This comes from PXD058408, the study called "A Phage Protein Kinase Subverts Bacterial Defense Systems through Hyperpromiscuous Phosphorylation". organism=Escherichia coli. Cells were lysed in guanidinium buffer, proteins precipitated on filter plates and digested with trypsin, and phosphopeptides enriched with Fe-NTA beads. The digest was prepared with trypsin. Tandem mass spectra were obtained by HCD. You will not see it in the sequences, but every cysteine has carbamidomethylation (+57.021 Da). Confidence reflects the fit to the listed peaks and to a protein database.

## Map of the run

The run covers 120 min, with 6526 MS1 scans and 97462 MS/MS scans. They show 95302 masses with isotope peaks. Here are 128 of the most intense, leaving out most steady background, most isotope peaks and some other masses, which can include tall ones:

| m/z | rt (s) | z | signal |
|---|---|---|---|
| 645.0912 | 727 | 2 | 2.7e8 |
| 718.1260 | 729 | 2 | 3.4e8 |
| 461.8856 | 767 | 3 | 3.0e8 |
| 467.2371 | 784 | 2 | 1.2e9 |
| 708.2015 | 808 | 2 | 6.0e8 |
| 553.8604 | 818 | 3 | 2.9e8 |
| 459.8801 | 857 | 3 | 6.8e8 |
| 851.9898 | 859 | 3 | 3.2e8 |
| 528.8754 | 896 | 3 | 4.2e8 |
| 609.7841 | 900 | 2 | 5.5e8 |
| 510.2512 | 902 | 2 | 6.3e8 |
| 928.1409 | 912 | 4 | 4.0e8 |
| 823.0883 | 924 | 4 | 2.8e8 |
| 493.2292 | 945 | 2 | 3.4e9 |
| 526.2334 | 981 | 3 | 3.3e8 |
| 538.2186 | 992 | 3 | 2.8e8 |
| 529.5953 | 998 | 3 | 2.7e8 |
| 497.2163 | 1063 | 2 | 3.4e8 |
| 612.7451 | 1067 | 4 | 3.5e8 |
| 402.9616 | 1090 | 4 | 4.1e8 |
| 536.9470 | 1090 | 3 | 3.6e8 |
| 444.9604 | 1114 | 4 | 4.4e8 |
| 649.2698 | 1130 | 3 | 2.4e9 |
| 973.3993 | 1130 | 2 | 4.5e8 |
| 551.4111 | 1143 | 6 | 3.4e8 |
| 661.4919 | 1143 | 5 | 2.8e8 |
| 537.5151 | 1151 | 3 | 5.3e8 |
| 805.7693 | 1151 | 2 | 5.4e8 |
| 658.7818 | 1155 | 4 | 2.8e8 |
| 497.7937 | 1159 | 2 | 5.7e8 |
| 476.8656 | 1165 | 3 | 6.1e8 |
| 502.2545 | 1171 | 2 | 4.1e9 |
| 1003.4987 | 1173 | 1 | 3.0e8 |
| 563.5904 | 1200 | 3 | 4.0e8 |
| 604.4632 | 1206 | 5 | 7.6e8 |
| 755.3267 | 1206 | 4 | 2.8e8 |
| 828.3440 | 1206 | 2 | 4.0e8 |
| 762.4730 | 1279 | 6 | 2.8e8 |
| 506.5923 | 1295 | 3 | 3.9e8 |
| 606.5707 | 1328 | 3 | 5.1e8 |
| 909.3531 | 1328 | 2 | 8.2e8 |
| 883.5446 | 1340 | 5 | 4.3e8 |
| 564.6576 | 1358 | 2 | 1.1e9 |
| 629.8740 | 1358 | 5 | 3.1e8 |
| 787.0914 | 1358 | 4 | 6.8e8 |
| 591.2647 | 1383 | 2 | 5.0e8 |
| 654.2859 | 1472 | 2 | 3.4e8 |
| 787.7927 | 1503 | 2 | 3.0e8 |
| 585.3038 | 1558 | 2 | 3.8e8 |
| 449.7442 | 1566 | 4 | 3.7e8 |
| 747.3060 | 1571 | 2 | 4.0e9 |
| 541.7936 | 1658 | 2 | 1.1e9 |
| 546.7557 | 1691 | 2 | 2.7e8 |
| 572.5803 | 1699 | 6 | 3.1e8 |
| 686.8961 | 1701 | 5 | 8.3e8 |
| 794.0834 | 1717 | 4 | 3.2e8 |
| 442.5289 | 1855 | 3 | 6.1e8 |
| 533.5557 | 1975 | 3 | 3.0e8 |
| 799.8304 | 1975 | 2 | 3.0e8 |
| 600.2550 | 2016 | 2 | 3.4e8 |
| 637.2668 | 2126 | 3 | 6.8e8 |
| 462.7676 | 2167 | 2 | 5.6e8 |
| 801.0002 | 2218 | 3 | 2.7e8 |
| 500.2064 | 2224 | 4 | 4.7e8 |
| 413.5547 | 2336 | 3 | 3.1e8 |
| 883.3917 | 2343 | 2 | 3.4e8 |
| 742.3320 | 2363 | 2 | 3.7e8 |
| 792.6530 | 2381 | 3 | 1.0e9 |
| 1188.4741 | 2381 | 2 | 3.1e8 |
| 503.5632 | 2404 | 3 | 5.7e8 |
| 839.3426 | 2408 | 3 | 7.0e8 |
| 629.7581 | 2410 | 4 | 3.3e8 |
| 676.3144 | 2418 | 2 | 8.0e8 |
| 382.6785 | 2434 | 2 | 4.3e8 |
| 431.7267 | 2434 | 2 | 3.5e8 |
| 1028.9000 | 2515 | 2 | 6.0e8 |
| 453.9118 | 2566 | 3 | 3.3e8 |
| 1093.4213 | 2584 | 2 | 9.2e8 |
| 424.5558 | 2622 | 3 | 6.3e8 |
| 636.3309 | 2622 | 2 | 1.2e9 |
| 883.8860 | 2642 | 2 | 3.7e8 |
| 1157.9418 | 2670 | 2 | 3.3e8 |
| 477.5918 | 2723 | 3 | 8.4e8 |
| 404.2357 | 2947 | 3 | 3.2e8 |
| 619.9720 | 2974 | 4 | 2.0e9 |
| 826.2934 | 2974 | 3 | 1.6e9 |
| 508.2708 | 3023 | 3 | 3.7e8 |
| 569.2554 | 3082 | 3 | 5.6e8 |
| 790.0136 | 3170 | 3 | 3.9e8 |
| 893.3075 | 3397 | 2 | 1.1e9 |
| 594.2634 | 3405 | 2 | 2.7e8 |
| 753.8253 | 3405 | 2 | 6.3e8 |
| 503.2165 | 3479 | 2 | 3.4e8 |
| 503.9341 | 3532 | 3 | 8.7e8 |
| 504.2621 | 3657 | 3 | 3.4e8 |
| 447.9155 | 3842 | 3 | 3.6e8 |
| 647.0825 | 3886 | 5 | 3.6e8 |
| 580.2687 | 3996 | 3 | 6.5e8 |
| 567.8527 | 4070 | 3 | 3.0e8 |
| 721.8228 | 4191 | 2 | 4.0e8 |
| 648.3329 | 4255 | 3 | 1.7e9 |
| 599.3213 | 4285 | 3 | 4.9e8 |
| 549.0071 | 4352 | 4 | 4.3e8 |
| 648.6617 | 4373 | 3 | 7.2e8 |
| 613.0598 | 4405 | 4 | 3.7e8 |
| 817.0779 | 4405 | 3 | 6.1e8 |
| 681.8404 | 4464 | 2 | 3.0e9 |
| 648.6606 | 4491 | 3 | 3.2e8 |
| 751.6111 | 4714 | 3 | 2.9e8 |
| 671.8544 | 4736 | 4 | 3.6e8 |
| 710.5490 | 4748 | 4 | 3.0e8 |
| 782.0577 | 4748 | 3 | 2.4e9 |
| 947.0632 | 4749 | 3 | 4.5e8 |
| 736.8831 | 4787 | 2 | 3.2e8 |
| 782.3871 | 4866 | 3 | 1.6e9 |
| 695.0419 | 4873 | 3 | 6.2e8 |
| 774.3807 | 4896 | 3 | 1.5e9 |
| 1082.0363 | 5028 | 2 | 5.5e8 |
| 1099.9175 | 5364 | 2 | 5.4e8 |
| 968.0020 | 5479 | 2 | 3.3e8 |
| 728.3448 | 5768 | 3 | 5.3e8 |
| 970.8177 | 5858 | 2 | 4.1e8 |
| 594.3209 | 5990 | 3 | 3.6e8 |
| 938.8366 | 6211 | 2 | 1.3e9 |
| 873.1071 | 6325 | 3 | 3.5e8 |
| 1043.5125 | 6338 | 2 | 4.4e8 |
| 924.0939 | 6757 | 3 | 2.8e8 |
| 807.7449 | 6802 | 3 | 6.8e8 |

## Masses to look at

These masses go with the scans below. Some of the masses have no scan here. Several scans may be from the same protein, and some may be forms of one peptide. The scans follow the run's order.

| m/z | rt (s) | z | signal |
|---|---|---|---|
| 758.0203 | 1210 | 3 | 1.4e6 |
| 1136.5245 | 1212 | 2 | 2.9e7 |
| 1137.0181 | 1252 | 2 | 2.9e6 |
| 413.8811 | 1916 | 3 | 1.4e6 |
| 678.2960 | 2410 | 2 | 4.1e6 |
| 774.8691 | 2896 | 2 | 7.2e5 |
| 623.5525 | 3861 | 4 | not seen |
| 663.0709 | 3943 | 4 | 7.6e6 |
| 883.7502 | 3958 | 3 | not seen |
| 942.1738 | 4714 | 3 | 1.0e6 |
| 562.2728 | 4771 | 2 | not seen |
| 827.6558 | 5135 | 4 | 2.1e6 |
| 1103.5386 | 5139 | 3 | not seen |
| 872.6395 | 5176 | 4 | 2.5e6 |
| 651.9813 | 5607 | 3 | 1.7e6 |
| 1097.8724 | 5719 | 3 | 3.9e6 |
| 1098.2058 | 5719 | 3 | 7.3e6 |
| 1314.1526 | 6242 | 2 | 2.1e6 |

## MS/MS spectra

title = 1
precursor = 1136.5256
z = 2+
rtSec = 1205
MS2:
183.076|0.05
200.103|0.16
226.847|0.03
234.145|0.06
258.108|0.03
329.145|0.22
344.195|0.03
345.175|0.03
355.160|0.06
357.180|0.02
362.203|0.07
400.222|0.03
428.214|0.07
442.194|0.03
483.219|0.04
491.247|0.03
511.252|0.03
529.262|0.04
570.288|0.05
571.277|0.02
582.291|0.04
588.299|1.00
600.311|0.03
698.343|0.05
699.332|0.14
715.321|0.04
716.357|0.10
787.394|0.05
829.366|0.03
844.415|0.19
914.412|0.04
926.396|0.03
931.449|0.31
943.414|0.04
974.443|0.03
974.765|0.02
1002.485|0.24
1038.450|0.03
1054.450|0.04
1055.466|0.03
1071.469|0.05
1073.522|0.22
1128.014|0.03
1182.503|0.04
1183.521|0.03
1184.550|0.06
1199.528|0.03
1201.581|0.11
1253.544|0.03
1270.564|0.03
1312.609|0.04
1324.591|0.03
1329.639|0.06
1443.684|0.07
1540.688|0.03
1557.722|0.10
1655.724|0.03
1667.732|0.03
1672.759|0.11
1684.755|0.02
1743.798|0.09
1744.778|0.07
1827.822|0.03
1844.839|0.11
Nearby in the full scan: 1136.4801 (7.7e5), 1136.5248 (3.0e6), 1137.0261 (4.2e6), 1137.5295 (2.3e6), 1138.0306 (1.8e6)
Sequences that fit:
1. AQEVTADNNQQAASGAQPEQSK, 99%
Annotated peaks: 183.08 (b2-NH3) | 200.10 (b2) | 234.15 (y2) | 258.11 (QE internal) | 329.15 (b3) | 344.20 (y3-H2O) | 345.18 (y3-NH3) | 355.16 (QPE internal) | 362.20 (y3) | 400.22 (a4) | 428.21 (b4) | 442.19 (PEQS internal) | 483.22 (QPEQ internal) | 491.25 (y4) | 511.25 (b5-H2O) | 529.26 (b5) | 570.29 (y5-H2O) | 571.28 (y5-NH3) | 582.29 (b6-H2O) | 588.30 (y5) | 698.34 (y6-H2O) | 699.33 (y6-NH3) | 715.32 (b7) | 716.36 (y6) | 787.39 (y7) | 829.37 (b8) | 844.42 (y8) | 931.45 (y9) | 943.41 (b9) | 1002.49 (y10) | 1054.45 (b10-NH3) | 1071.47 (b10) | 1073.52 (y11) | 1128.01 (prec-NH3²⁺) | 1182.50 (b11-NH3) | 1184.55 (y12-NH3) | 1199.53 (b11) | 1201.58 (y12) | 1253.54 (b12-NH3) | 1270.56 (b12) | 1312.61 (y13-NH3) | 1329.64 (y13) | 1443.68 (y14) | 1540.69 (y15-NH3) | 1557.72 (y15) | 1655.72 (y16-NH3) | 1667.73 (b17-NH3) | 1672.76 (y16) | 1684.76 (b17) | 1743.80 (y17) | 1827.82 (y18-NH3) | 1844.84 (y18)

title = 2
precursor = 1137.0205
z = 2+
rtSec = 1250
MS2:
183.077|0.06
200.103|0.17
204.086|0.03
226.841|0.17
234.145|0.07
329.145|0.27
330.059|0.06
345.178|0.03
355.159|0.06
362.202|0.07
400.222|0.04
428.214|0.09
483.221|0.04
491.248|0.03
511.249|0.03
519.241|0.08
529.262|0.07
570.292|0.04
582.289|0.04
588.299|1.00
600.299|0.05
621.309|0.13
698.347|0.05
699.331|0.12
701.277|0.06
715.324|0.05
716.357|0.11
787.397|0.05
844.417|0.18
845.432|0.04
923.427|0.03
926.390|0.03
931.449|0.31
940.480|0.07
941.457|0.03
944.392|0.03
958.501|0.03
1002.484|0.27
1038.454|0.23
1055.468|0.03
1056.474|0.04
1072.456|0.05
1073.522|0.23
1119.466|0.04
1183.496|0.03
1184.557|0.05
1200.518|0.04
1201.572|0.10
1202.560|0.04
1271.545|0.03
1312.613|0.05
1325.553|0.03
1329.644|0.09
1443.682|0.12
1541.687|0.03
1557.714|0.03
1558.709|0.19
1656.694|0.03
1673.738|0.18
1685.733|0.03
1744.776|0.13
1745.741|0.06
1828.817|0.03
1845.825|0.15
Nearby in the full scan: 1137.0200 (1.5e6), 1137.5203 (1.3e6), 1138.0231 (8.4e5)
Relative to scan 1, the neutral mass is about 0.99 Da heavier. Shared peaks include that scan's y7, y8, y9, y10, y11, y12, y13 and y14. Shifted by that mass: that scan's b9 to 944.39, b10 to 1072.46, b11 to 1200.52, b12 to 1271.55, b17 to 1685.73.
Sequences that fit:
1. AQEVTADN[Deamidated]NQQAASGAQPEQSK, 85%
2. AQEVTADNN[Deamidated]QQAASGAQPEQSK, 15%
Annotated peaks (first sequence): 183.08 (b2-NH3) | 200.10 (b2) | 234.15 (y2) | 329.15 (b3) | 345.18 (y3-NH3) | 355.16 (QPE internal) | 362.20 (y3) | 400.22 (a4) | 428.21 (b4) | 483.22 (QPEQ internal) | 491.25 (y4) | 511.25 (b5-H2O) | 529.26 (b5) | 570.29 (y5-H2O) | 582.29 (b6-H2O) | 588.30 (y5) | 600.30 (b6) | 698.35 (y6-H2O) | 699.33 (y6-NH3) | 715.32 (b7) | 716.36 (y6) | 787.40 (y7) | 844.42 (y8) | 926.39 (b9-H2O) | 931.45 (y9) | 944.39 (b9) | 1002.48 (y10) | 1072.46 (b10) | 1073.52 (y11) | 1183.50 (b11-NH3) | 1184.56 (y12-NH3) | 1200.52 (b11) | 1201.57 (y12) | 1271.55 (b12) | 1312.61 (y13-NH3) | 1325.55 (b13-NH3) | 1329.64 (y13) | 1443.68 (y14) | 1541.69 (y15-NH3) | 1558.71 (y15) | 1656.69 (y16-NH3) | 1673.74 (y16) | 1685.73 (b17) | 1744.78 (y17) | 1845.83 (y18)

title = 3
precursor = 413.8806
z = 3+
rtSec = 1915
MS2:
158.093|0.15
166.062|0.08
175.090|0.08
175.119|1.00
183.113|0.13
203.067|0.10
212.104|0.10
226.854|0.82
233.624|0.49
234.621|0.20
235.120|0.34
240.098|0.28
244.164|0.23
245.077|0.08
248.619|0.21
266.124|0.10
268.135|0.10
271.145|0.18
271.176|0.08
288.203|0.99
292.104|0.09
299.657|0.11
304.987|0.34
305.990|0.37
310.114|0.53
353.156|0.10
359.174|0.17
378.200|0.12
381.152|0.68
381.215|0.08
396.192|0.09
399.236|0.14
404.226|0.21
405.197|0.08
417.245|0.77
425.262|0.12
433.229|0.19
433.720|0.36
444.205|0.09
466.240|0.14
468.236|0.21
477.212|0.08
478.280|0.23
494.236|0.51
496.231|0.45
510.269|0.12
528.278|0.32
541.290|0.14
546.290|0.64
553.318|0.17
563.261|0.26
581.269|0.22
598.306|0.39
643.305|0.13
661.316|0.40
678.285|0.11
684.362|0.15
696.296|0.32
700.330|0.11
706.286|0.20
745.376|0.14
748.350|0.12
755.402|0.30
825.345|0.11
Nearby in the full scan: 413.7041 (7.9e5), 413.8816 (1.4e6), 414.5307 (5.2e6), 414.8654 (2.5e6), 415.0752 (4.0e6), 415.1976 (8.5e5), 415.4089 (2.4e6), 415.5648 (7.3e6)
Sequences that fit:
1. EQVQAMQHLR, 99%
Annotated peaks: 158.09 (y1-NH3) | 175.12 (y1) | 240.10 (b2-H2O) | 271.18 (y2-NH3) | 288.20 (y2) | 378.20 (y6²⁺) | 425.26 (y3) | 433.72 (y7-NH3²⁺) | 553.32 (y4) | 684.36 (y5) | 755.40 (y6)
Another precursor seems to contribute: DGHALSDEEIR, charge 3, m/z 414.53; its peaks: 310.11 (b3) | 381.15 (b4) | 417.25 (y3) | 494.24 (b5) | 546.29 (y4) | 581.27 (b6) | 661.32 (y5) | 696.30 (b7) | 748.35 (y6)

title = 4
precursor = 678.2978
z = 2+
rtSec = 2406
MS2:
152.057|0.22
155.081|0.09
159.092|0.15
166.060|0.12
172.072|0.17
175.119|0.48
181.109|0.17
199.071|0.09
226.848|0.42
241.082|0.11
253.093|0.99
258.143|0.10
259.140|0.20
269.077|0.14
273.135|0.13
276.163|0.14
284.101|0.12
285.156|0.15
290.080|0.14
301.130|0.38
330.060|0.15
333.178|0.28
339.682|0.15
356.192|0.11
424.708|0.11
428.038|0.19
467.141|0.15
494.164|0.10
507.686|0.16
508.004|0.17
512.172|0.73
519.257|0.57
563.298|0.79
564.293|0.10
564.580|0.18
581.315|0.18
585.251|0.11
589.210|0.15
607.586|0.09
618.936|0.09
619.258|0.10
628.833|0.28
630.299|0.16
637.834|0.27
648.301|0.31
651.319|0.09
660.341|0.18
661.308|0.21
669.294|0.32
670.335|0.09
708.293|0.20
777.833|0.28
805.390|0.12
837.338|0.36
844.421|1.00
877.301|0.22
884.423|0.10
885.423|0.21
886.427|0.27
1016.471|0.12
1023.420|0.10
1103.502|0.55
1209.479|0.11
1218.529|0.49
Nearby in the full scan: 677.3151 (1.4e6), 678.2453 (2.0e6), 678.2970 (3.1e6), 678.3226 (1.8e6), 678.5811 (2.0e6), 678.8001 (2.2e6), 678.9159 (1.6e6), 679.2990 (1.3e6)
Sequences that fit:
1. HDSGDPVEWGEK, 99%
Annotated peaks: 159.09 (Imm-W) | 253.09 (b2) | 258.14 (y2-H2O) | 333.18 (y3) | 494.16 (b5-H2O) | 512.17 (b5) | 519.26 (y4) | 648.30 (y5) | 669.29 (prec-H2O²⁺) | 708.29 (b7) | 837.34 (b8) | 844.42 (y7) | 1016.47 (y9) | 1023.42 (b9) | 1103.50 (y10) | 1209.48 (b11) | 1218.53 (y11)

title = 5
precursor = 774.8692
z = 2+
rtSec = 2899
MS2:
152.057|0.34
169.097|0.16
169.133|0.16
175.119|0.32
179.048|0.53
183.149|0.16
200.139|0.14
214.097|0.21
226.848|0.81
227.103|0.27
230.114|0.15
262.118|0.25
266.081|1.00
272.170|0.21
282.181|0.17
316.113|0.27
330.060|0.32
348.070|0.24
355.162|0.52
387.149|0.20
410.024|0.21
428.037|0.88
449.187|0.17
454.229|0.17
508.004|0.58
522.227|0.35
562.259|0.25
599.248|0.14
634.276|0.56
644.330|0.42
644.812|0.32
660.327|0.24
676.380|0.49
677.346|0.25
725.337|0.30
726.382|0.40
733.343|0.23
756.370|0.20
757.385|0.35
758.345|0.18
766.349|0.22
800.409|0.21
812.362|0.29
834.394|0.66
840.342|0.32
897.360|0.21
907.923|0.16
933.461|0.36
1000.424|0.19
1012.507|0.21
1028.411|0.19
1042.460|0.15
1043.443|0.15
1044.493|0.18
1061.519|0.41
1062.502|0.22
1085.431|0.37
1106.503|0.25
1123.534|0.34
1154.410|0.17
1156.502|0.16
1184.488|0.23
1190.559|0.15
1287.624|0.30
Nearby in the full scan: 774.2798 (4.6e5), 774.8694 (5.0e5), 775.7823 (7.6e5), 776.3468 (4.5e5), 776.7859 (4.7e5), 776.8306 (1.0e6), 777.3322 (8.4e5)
Sequences that fit:
1. FNPEQVTVSNDNGK, 99%
Annotated peaks: 262.12 (b2) | 599.25 (b5-NH3) | 634.28 (y6) | 733.34 (y7) | 766.35 (prec-NH3²⁺) | 834.39 (y8) | 933.46 (y9) | 1044.49 (y10-NH3) | 1061.52 (y10) | 1190.56 (y11) | 1287.62 (y12)

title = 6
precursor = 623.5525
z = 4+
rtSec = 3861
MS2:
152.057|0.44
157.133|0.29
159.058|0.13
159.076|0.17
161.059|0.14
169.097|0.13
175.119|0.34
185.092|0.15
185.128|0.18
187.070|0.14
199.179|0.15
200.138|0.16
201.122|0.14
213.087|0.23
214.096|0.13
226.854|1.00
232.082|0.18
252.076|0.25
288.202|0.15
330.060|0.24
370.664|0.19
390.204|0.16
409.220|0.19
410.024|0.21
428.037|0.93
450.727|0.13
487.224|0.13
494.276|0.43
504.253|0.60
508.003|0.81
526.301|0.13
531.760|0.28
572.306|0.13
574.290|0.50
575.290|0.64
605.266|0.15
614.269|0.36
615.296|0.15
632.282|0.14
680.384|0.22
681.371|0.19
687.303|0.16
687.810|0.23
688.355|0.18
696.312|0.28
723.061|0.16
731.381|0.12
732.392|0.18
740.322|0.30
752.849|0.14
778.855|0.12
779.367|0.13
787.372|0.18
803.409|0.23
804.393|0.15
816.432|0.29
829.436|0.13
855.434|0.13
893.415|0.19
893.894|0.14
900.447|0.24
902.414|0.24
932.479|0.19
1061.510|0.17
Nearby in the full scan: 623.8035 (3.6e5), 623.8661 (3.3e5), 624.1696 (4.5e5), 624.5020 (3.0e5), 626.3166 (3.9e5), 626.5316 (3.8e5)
Sequences that fit:
1. QAHEWFQAHQQISPDLANSQR, 99%
Annotated peaks: 175.12 (y1) | 390.20 (y3) | 450.73 (y8²⁺) | 487.22 (y4-NH3) | 504.25 (y4) | 575.29 (y5) | 632.28 (b10²⁺) | 687.30 (b11-H2O²⁺) | 687.81 (b11-NH3²⁺) | 696.31 (b11²⁺) | 752.85 (b12²⁺) | 787.37 (b13-H2O²⁺) | 803.41 (y7) | 893.42 (b15-H2O²⁺) | 893.89 (b15-NH3²⁺) | 900.45 (y8) | 902.41 (b15²⁺)

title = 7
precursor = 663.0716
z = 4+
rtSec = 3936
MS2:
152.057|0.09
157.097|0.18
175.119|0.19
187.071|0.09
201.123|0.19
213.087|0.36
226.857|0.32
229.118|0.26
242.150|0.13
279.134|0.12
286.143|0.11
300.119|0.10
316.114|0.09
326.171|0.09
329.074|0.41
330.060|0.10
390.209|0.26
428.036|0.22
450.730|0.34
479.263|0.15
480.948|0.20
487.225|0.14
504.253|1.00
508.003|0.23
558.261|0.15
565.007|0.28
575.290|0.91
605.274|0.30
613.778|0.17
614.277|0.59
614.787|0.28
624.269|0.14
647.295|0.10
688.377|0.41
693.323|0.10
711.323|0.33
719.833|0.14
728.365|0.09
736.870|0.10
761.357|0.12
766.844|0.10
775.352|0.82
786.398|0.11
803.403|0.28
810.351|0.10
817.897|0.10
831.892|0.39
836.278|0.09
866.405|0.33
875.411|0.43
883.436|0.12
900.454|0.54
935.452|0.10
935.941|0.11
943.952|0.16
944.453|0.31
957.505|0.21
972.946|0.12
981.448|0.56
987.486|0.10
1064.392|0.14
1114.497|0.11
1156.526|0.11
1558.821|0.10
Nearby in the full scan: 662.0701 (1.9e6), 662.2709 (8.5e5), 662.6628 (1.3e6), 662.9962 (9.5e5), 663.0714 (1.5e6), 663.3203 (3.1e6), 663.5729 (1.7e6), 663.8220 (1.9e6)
Compared with scan 6, this peptide measures about 158.08 Da heavier. The peaks in common include scan 6's y1, y3, y4, y5, y7, y8 and y8²⁺. Shifted by that mass, divided by the ion's charge: that scan's b10²⁺ to 711.32 (b12²⁺ here), b11²⁺ to 775.35 (b13²⁺ here), b12²⁺ to 831.89 (b14²⁺ here), b15²⁺ to 981.45 (b17²⁺ here).
Sequences that fit:
1. GTQAHEWFQAHQQISPDLANSQR, 99%
Annotated peaks: 175.12 (y1) | 201.12 (IS internal) | 213.09 (PD internal) | 229.12 (DL internal) | 242.15 (QI internal) | 300.12 (SPD internal) | 326.17 (PDL internal) | 390.21 (y3) | 450.73 (y8²⁺) | 487.23 (y4-NH3) | 504.25 (y4) | 558.26 (y5-NH3) | 575.29 (y5) | 624.27 (b6) | 647.30 (b11²⁺) | 688.38 (y6) | 711.32 (b12²⁺) | 766.84 (b13-NH3²⁺) | 775.35 (b13²⁺) | 803.40 (y7) | 810.35 (b7) | 831.89 (b14²⁺) | 866.41 (b15-H2O²⁺) | 875.41 (b15²⁺) | 883.44 (y8-NH3) | 900.45 (y8) | 972.95 (b17-NH3²⁺) | 981.45 (b17²⁺) | 987.49 (y9) | 1156.53 (b10)

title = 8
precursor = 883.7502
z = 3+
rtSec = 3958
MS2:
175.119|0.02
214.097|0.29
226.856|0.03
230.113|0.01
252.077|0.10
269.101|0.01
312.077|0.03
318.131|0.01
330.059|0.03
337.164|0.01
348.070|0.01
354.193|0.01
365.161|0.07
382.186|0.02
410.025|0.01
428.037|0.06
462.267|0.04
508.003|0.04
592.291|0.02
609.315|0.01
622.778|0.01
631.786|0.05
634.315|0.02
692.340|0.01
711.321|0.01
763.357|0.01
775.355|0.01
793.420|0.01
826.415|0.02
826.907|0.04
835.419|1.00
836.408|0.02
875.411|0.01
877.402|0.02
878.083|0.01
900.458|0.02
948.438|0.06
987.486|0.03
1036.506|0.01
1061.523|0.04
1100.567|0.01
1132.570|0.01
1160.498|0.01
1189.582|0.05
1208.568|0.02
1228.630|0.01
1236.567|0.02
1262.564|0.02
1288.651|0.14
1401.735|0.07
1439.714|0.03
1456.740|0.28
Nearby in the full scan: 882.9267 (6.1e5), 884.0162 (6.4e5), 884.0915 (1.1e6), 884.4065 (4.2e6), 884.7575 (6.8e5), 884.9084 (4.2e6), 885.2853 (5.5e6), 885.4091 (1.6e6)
Same neutral mass as scan 7, in a different charge state and at about the same time. Recurring here: scan 7's b12²⁺, b13²⁺, b15²⁺, y1, y8 and y9.
Sequences that fit:
1. GTQAHEWFQAHQQISPDLANSQR, 60%
Annotated peaks: 175.12 (y1) | 711.32 (b12²⁺) | 775.36 (b13²⁺) | 875.41 (b15²⁺) | 878.08 (prec-NH3³⁺) | 900.46 (y8) | 987.49 (y9) | 1100.57 (y10) | 1228.63 (y11)

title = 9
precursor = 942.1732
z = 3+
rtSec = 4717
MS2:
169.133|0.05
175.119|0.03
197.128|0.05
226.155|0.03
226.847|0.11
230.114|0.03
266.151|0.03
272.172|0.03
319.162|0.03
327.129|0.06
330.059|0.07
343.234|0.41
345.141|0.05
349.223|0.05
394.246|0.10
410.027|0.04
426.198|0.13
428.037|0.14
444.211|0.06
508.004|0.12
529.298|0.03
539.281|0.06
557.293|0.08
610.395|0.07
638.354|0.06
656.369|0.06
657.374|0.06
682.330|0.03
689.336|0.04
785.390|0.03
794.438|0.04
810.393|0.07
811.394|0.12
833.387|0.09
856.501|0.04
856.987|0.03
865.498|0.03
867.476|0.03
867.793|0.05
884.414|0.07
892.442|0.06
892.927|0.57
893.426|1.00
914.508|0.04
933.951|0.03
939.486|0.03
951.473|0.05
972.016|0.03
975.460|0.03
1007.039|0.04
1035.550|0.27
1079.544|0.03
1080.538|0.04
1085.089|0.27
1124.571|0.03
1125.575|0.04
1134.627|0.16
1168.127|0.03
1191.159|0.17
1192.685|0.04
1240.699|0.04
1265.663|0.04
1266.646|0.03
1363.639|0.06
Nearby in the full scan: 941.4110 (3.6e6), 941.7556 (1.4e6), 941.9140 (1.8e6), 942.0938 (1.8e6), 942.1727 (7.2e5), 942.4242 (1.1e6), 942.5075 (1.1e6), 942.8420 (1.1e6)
Sequences that fit:
1. GDATVLVVGADDKVETRPIVASQAIGDK, 90%
Annotated peaks: 319.16 (y3) | 327.13 (b4-H2O) | 345.14 (b4) | 426.20 (b5-H2O) | 444.21 (b5) | 529.30 (a6) | 539.28 (b6-H2O) | 557.29 (b6) | 638.35 (b7-H2O) | 656.37 (b7) | 794.44 (b9-H2O) | 856.50 (y16²⁺) | 1007.04 (y19²⁺) | 1035.55 (y20²⁺) | 1085.09 (y21²⁺) | 1134.63 (y22²⁺) | 1191.16 (y23²⁺) | 1240.70 (y24²⁺)

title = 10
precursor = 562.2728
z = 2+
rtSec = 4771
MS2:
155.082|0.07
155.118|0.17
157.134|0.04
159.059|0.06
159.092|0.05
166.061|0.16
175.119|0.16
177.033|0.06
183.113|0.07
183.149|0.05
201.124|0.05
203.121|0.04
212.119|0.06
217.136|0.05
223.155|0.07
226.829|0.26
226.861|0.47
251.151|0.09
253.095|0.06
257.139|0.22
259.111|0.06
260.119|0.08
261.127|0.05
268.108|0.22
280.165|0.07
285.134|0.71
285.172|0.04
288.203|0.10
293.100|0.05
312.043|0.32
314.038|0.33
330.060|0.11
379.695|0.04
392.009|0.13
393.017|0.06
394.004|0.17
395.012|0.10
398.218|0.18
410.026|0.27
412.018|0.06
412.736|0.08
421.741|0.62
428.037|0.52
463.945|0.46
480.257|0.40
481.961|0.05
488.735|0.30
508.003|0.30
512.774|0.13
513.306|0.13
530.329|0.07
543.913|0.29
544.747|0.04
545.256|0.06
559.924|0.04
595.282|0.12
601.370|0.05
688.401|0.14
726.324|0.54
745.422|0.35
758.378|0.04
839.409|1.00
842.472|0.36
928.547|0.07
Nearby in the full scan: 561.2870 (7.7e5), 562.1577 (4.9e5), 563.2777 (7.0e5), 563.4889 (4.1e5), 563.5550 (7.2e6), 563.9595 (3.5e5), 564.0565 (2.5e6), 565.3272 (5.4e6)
Sequences that fit:
1. FHLMDFGTR, 99%
Annotated peaks: 175.12 (y1) | 257.14 (a2) | 285.13 (b2) | 398.22 (b3) | 480.26 (y4) | 488.74 (y8²⁺) | 595.28 (y5) | 726.32 (y6) | 839.41 (y7)

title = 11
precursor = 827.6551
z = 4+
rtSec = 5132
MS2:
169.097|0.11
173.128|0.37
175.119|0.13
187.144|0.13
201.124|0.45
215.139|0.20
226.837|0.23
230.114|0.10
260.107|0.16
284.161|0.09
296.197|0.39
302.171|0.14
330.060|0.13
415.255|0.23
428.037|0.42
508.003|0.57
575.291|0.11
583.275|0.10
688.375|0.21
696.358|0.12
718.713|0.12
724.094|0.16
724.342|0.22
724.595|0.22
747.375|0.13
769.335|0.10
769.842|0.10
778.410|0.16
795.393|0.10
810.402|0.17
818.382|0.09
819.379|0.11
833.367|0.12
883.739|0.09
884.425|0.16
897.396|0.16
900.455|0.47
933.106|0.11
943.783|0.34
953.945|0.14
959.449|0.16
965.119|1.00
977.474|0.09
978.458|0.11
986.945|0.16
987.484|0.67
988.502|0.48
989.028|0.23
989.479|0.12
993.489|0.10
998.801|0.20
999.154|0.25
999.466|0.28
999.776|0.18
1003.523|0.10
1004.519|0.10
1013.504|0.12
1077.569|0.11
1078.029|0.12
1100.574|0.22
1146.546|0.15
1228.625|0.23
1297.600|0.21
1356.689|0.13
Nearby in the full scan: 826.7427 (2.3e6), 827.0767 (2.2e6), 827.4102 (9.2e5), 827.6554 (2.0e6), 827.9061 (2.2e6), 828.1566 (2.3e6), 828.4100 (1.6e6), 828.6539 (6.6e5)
Relative to scan 7, the neutral mass is about 658.33 Da heavier. The peaks in common include scan 7's y1, y5, y6, y8 and y9.
Sequences that fit:
1. LSLTPM[Oxidation]GTQAHEWFQAHQQISPDLANSQR, 99%
Annotated peaks: 173.13 (a2) | 175.12 (y1) | 187.14 (LT-CO internal) | 201.12 (b2) | 215.14 (LT internal) | 230.11 (TQ internal) | 284.16 (SLT-H2O internal) | 296.20 (b3-H2O) | 302.17 (SLT internal) | 415.26 (b4) | 575.29 (y5) | 688.38 (y6) | 747.38 (y13²⁺) | 900.46 (y8) | 965.12 (y25³⁺) | 987.48 (y9) | 998.80 (y26³⁺) | 1013.50 (y17²⁺) | 1078.03 (y18²⁺) | 1100.57 (y10) | 1146.55 (y19²⁺) | 1228.63 (y11) | 1356.69 (y12)

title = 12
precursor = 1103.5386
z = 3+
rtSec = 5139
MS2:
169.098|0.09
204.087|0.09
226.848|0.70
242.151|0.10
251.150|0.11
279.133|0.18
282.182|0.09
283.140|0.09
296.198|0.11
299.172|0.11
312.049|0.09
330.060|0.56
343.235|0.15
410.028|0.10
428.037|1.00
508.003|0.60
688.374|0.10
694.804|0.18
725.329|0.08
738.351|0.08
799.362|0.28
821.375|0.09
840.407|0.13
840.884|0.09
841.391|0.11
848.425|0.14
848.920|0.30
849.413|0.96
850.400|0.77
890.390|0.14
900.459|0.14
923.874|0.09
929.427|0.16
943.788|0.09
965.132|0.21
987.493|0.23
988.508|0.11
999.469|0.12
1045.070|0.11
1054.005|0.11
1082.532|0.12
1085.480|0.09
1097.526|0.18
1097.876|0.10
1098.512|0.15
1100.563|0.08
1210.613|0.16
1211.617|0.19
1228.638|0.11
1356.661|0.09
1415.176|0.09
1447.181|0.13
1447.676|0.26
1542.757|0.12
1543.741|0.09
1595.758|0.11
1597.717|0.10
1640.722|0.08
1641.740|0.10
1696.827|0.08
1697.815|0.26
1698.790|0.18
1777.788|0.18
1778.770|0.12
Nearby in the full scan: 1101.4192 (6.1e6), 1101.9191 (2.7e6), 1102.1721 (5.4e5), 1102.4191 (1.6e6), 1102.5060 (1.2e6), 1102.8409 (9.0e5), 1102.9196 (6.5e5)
Sequences that fit:
1. LSLTPM[Oxidation]GTQAHEWFQAHQQISPDLANSQR via the M+1 peak, 85%
Annotated peaks: 296.20 (b3-H2O) | 688.37 (y6) | 799.36 (b14-H2O²⁺) | 900.46 (y8) | 987.49 (y9) | 999.47 (b10-NH3) | 1097.53 (prec-NH3³⁺) | 1100.56 (y10) | 1210.61 (y11-H2O) | 1211.62 (y11-NH3) | 1228.64 (y11) | 1415.18 (y25-CH4SO²⁺) | 1447.18 (y25²⁺) | 1447.68 (y25²⁺ isotope)

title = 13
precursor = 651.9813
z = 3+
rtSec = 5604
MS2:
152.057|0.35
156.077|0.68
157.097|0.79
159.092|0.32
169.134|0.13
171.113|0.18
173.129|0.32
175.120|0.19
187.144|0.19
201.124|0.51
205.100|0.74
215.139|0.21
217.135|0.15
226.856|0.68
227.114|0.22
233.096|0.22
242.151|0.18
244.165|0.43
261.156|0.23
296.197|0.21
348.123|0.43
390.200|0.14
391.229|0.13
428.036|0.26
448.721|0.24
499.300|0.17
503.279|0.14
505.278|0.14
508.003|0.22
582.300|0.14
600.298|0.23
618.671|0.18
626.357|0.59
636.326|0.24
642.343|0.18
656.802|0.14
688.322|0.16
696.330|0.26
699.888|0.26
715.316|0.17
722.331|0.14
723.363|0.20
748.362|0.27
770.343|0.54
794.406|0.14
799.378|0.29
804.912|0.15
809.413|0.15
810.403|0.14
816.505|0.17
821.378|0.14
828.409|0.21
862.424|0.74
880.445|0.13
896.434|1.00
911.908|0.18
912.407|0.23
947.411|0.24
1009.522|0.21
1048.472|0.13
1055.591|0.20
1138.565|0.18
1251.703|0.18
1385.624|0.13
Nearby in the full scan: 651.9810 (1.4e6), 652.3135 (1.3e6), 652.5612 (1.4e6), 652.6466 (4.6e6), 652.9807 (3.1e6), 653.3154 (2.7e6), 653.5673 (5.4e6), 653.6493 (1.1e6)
Sequences that fit:
1. LSLTPMGTQAHEWFQAH, 75%
Annotated peaks: 156.08 (y1) | 159.09 (Imm-W) | 173.13 (a2) | 201.12 (b2) | 227.11 (y2) | 296.20 (b3-H2O) | 688.32 (y5) | 770.34 (y13²⁺) | 912.41 (y16-NH3²⁺)

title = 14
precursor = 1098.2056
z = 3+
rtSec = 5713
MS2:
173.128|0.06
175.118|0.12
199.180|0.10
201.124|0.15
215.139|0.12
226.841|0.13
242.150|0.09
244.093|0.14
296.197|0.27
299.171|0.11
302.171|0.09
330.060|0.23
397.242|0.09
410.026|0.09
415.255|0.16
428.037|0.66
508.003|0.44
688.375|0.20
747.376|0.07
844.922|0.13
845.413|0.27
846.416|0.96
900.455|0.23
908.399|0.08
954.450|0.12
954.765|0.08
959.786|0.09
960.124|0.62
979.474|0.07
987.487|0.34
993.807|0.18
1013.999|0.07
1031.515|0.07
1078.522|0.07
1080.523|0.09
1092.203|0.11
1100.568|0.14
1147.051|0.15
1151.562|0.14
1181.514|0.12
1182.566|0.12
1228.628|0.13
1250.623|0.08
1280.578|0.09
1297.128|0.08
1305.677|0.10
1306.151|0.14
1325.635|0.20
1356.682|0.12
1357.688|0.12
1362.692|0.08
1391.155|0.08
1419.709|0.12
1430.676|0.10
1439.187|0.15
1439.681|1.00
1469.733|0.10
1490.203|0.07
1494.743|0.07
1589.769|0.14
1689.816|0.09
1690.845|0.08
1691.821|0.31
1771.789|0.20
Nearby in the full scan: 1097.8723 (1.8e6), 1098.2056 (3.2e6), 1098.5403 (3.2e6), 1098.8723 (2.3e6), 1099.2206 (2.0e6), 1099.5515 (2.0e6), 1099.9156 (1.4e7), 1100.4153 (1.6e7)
Against scan 11, the neutral mass is about 15.00 Da lighter. Shared peaks include that scan's b2, b4, y1, y6, y8, y9, y10 and y11. Shifted by that mass, divided by the ion's charge: that scan's y26³⁺ to 993.81.
Sequences that fit:
1. LSLTPMGTQAHEWFQAHQ[Deamidated]QISPDLANSQR, 55%
2. LSLTPMGTQAHEWFQ[Deamidated]AHQQISPDLANSQR, 35%
Annotated peaks (first sequence): 173.13 (a2) | 175.12 (y1) | 201.12 (b2) | 296.20 (b3-H2O) | 299.17 (LAN internal) | 302.17 (SLT internal) | 397.24 (b4-H2O) | 415.26 (b4) | 688.38 (y6) | 900.46 (y8) | 987.49 (y9) | 993.81 (y26³⁺) | 1014.00 (y17²⁺) | 1078.52 (y18²⁺) | 1092.20 (prec-H2O³⁺) | 1100.57 (y10) | 1147.05 (y19²⁺) | 1182.57 (y20²⁺) | 1228.63 (y11) | 1297.13 (y22²⁺) | 1325.64 (y23²⁺) | 1357.69 (y12) | 1391.16 (y24²⁺) | 1430.68 (y25-H2O²⁺) | 1439.68 (y25²⁺) | 1490.20 (y26²⁺) | 1494.74 (y13)

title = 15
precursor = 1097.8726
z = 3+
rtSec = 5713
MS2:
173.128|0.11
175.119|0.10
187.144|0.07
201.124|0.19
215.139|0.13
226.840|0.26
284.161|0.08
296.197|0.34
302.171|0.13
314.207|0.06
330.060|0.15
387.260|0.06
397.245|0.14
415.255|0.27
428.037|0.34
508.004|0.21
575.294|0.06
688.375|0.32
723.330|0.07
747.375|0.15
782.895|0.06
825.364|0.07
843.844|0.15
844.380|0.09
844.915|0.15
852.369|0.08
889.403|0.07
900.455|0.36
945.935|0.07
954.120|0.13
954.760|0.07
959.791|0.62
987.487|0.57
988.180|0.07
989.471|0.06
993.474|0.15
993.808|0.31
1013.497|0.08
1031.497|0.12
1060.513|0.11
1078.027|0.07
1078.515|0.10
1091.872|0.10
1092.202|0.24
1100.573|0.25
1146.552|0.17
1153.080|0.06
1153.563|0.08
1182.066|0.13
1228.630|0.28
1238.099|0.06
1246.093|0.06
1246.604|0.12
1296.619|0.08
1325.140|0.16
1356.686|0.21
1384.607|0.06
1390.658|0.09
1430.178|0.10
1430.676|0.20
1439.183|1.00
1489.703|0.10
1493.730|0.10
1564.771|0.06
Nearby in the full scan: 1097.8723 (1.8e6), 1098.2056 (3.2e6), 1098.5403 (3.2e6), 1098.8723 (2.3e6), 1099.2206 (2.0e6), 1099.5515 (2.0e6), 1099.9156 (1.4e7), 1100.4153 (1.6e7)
Against scan 11, this peptide measures about 16.00 Da lighter. The peaks in common include scan 11's y9, y10, y11, y12, y13²⁺, y17²⁺, y18²⁺ and y19²⁺. Moved by the same mass, divided by the ion's charge: scan 11's y26³⁺ to 993.47.
Sequences that fit:
1. LSLTPMGTQAHEWFQAHQQISPDLANSQR, 99%
Annotated peaks: 173.13 (a2) | 175.12 (y1) | 187.14 (LT-CO internal) | 201.12 (b2) | 215.14 (LT internal) | 284.16 (SLT-H2O internal) | 296.20 (b3-H2O) | 302.17 (SLT internal) | 314.21 (b3) | 387.26 (a4) | 397.25 (b4-H2O) | 415.26 (b4) | 575.29 (y5) | 688.38 (y6) | 747.38 (y13²⁺) | 782.90 (y14²⁺) | 900.46 (y8) | 987.49 (y9) | 993.47 (y26³⁺) | 993.81 (y26³⁺ isotope) | 1013.50 (y17²⁺) | 1078.03 (y18²⁺) | 1091.87 (prec-H2O³⁺) | 1092.20 (prec-NH3³⁺) | 1100.57 (y10) | 1146.55 (y19²⁺) | 1153.08 (b20²⁺) | 1182.07 (y20²⁺) | 1228.63 (y11) | 1246.09 (y21²⁺) | 1246.60 (y21²⁺ isotope) | 1296.62 (y22²⁺) | 1325.14 (y23²⁺) | 1356.69 (y12) | 1390.66 (y24²⁺) | 1430.18 (y25-H2O²⁺) | 1430.68 (y25-NH3²⁺) | 1439.18 (y25²⁺) | 1489.70 (y26²⁺) | 1493.73 (y13) | 1564.77 (y14)

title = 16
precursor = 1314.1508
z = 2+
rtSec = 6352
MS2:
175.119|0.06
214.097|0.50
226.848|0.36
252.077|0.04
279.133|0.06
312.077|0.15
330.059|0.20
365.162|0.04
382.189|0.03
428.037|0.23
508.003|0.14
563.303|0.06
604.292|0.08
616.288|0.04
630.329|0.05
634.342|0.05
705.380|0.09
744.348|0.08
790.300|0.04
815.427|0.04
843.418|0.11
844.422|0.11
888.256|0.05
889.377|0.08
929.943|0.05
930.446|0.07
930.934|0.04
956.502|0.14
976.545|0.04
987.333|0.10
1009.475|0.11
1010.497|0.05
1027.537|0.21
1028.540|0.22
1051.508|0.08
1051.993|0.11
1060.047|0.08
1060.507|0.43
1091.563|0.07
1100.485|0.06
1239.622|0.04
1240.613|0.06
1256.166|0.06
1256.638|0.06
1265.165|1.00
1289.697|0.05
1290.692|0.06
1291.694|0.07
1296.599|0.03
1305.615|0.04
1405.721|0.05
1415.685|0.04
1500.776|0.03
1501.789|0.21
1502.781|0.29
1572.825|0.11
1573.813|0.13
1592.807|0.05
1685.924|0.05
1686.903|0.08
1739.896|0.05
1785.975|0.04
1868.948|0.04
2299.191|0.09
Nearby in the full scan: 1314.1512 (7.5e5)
Sequences that fit:
1. FPQDGTLEFSDVTVDQTTGSITLR, 90%
Annotated peaks: 175.12 (y1) | 976.55 (y9) | 1091.56 (y10) | 1240.61 (y23²⁺) | 1291.69 (y12) | 1305.62 (prec-NH3²⁺) | 1592.81 (y15) | 1739.90 (y16) | 1868.95 (y17)

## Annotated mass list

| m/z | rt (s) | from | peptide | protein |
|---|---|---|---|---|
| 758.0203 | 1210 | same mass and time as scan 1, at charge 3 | AQEVTADNNQQAASGAQPEQSK | acrA |
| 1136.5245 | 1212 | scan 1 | AQEVTADNNQQAASGAQPEQSK | acrA |
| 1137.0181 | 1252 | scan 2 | AQEVTADN[Deamidated]NQQAASGAQPEQSK (site uncertain) | acrA |
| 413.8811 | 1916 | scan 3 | EQVQAMQHLR | pncB |
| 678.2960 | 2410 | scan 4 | HDSGDPVEWGEK | pncB |
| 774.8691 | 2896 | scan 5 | FNPEQVTVSNDNGK | pncB |
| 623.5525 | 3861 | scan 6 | QAHEWFQAHQQISPDLANSQR | pncB |
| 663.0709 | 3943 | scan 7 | GTQAHEWFQAHQQISPDLANSQR | pncB |
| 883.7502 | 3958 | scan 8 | GTQAHEWFQAHQQISPDLANSQR (uncertain) | pncB, if the peptide is right |
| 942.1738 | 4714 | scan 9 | GDATVLVVGADDKVETRPIVASQAIGDK | acrA |
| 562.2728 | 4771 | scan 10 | FHLMDFGTR | pncB |
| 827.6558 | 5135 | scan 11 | LSLTPM[Oxidation]GTQAHEWFQAHQQISPDLANSQR | pncB |
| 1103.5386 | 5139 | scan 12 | LSLTPM[Oxidation]GTQAHEWFQAHQQISPDLANSQR via the M+1 peak | pncB |
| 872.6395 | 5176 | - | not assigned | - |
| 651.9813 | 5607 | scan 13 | LSLTPMGTQAHEWFQAH (uncertain) | pncB, if the peptide is right |
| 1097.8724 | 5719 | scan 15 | LSLTPMGTQAHEWFQAHQQISPDLANSQR | pncB |
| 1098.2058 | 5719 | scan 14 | LSLTPMGTQAHEWFQAHQ[Deamidated]QISPDLANSQR (site uncertain) | pncB |
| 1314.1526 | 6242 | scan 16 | FPQDGTLEFSDVTVDQTTGSITLR | acrA |

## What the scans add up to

- Scans 1, 2, 9 and 16: 3 peptides of Multidrug efflux pump subunit AcrA (acrA, P0AE07). These scans cover residues 254-277, 319-346 and 375-396 of its 397 residues.
- Scans 3, 4, 5, 6, 7, 10, 11, 12, 14 and 15: 7 peptides of Nicotinate phosphoribosyltransferase (pncB, Q8XDE8). These scans cover residues 56-65, 93-106, 169-177, 210-238 and 282-293 of its 400 residues. Scans 8 and 13 may belong here too.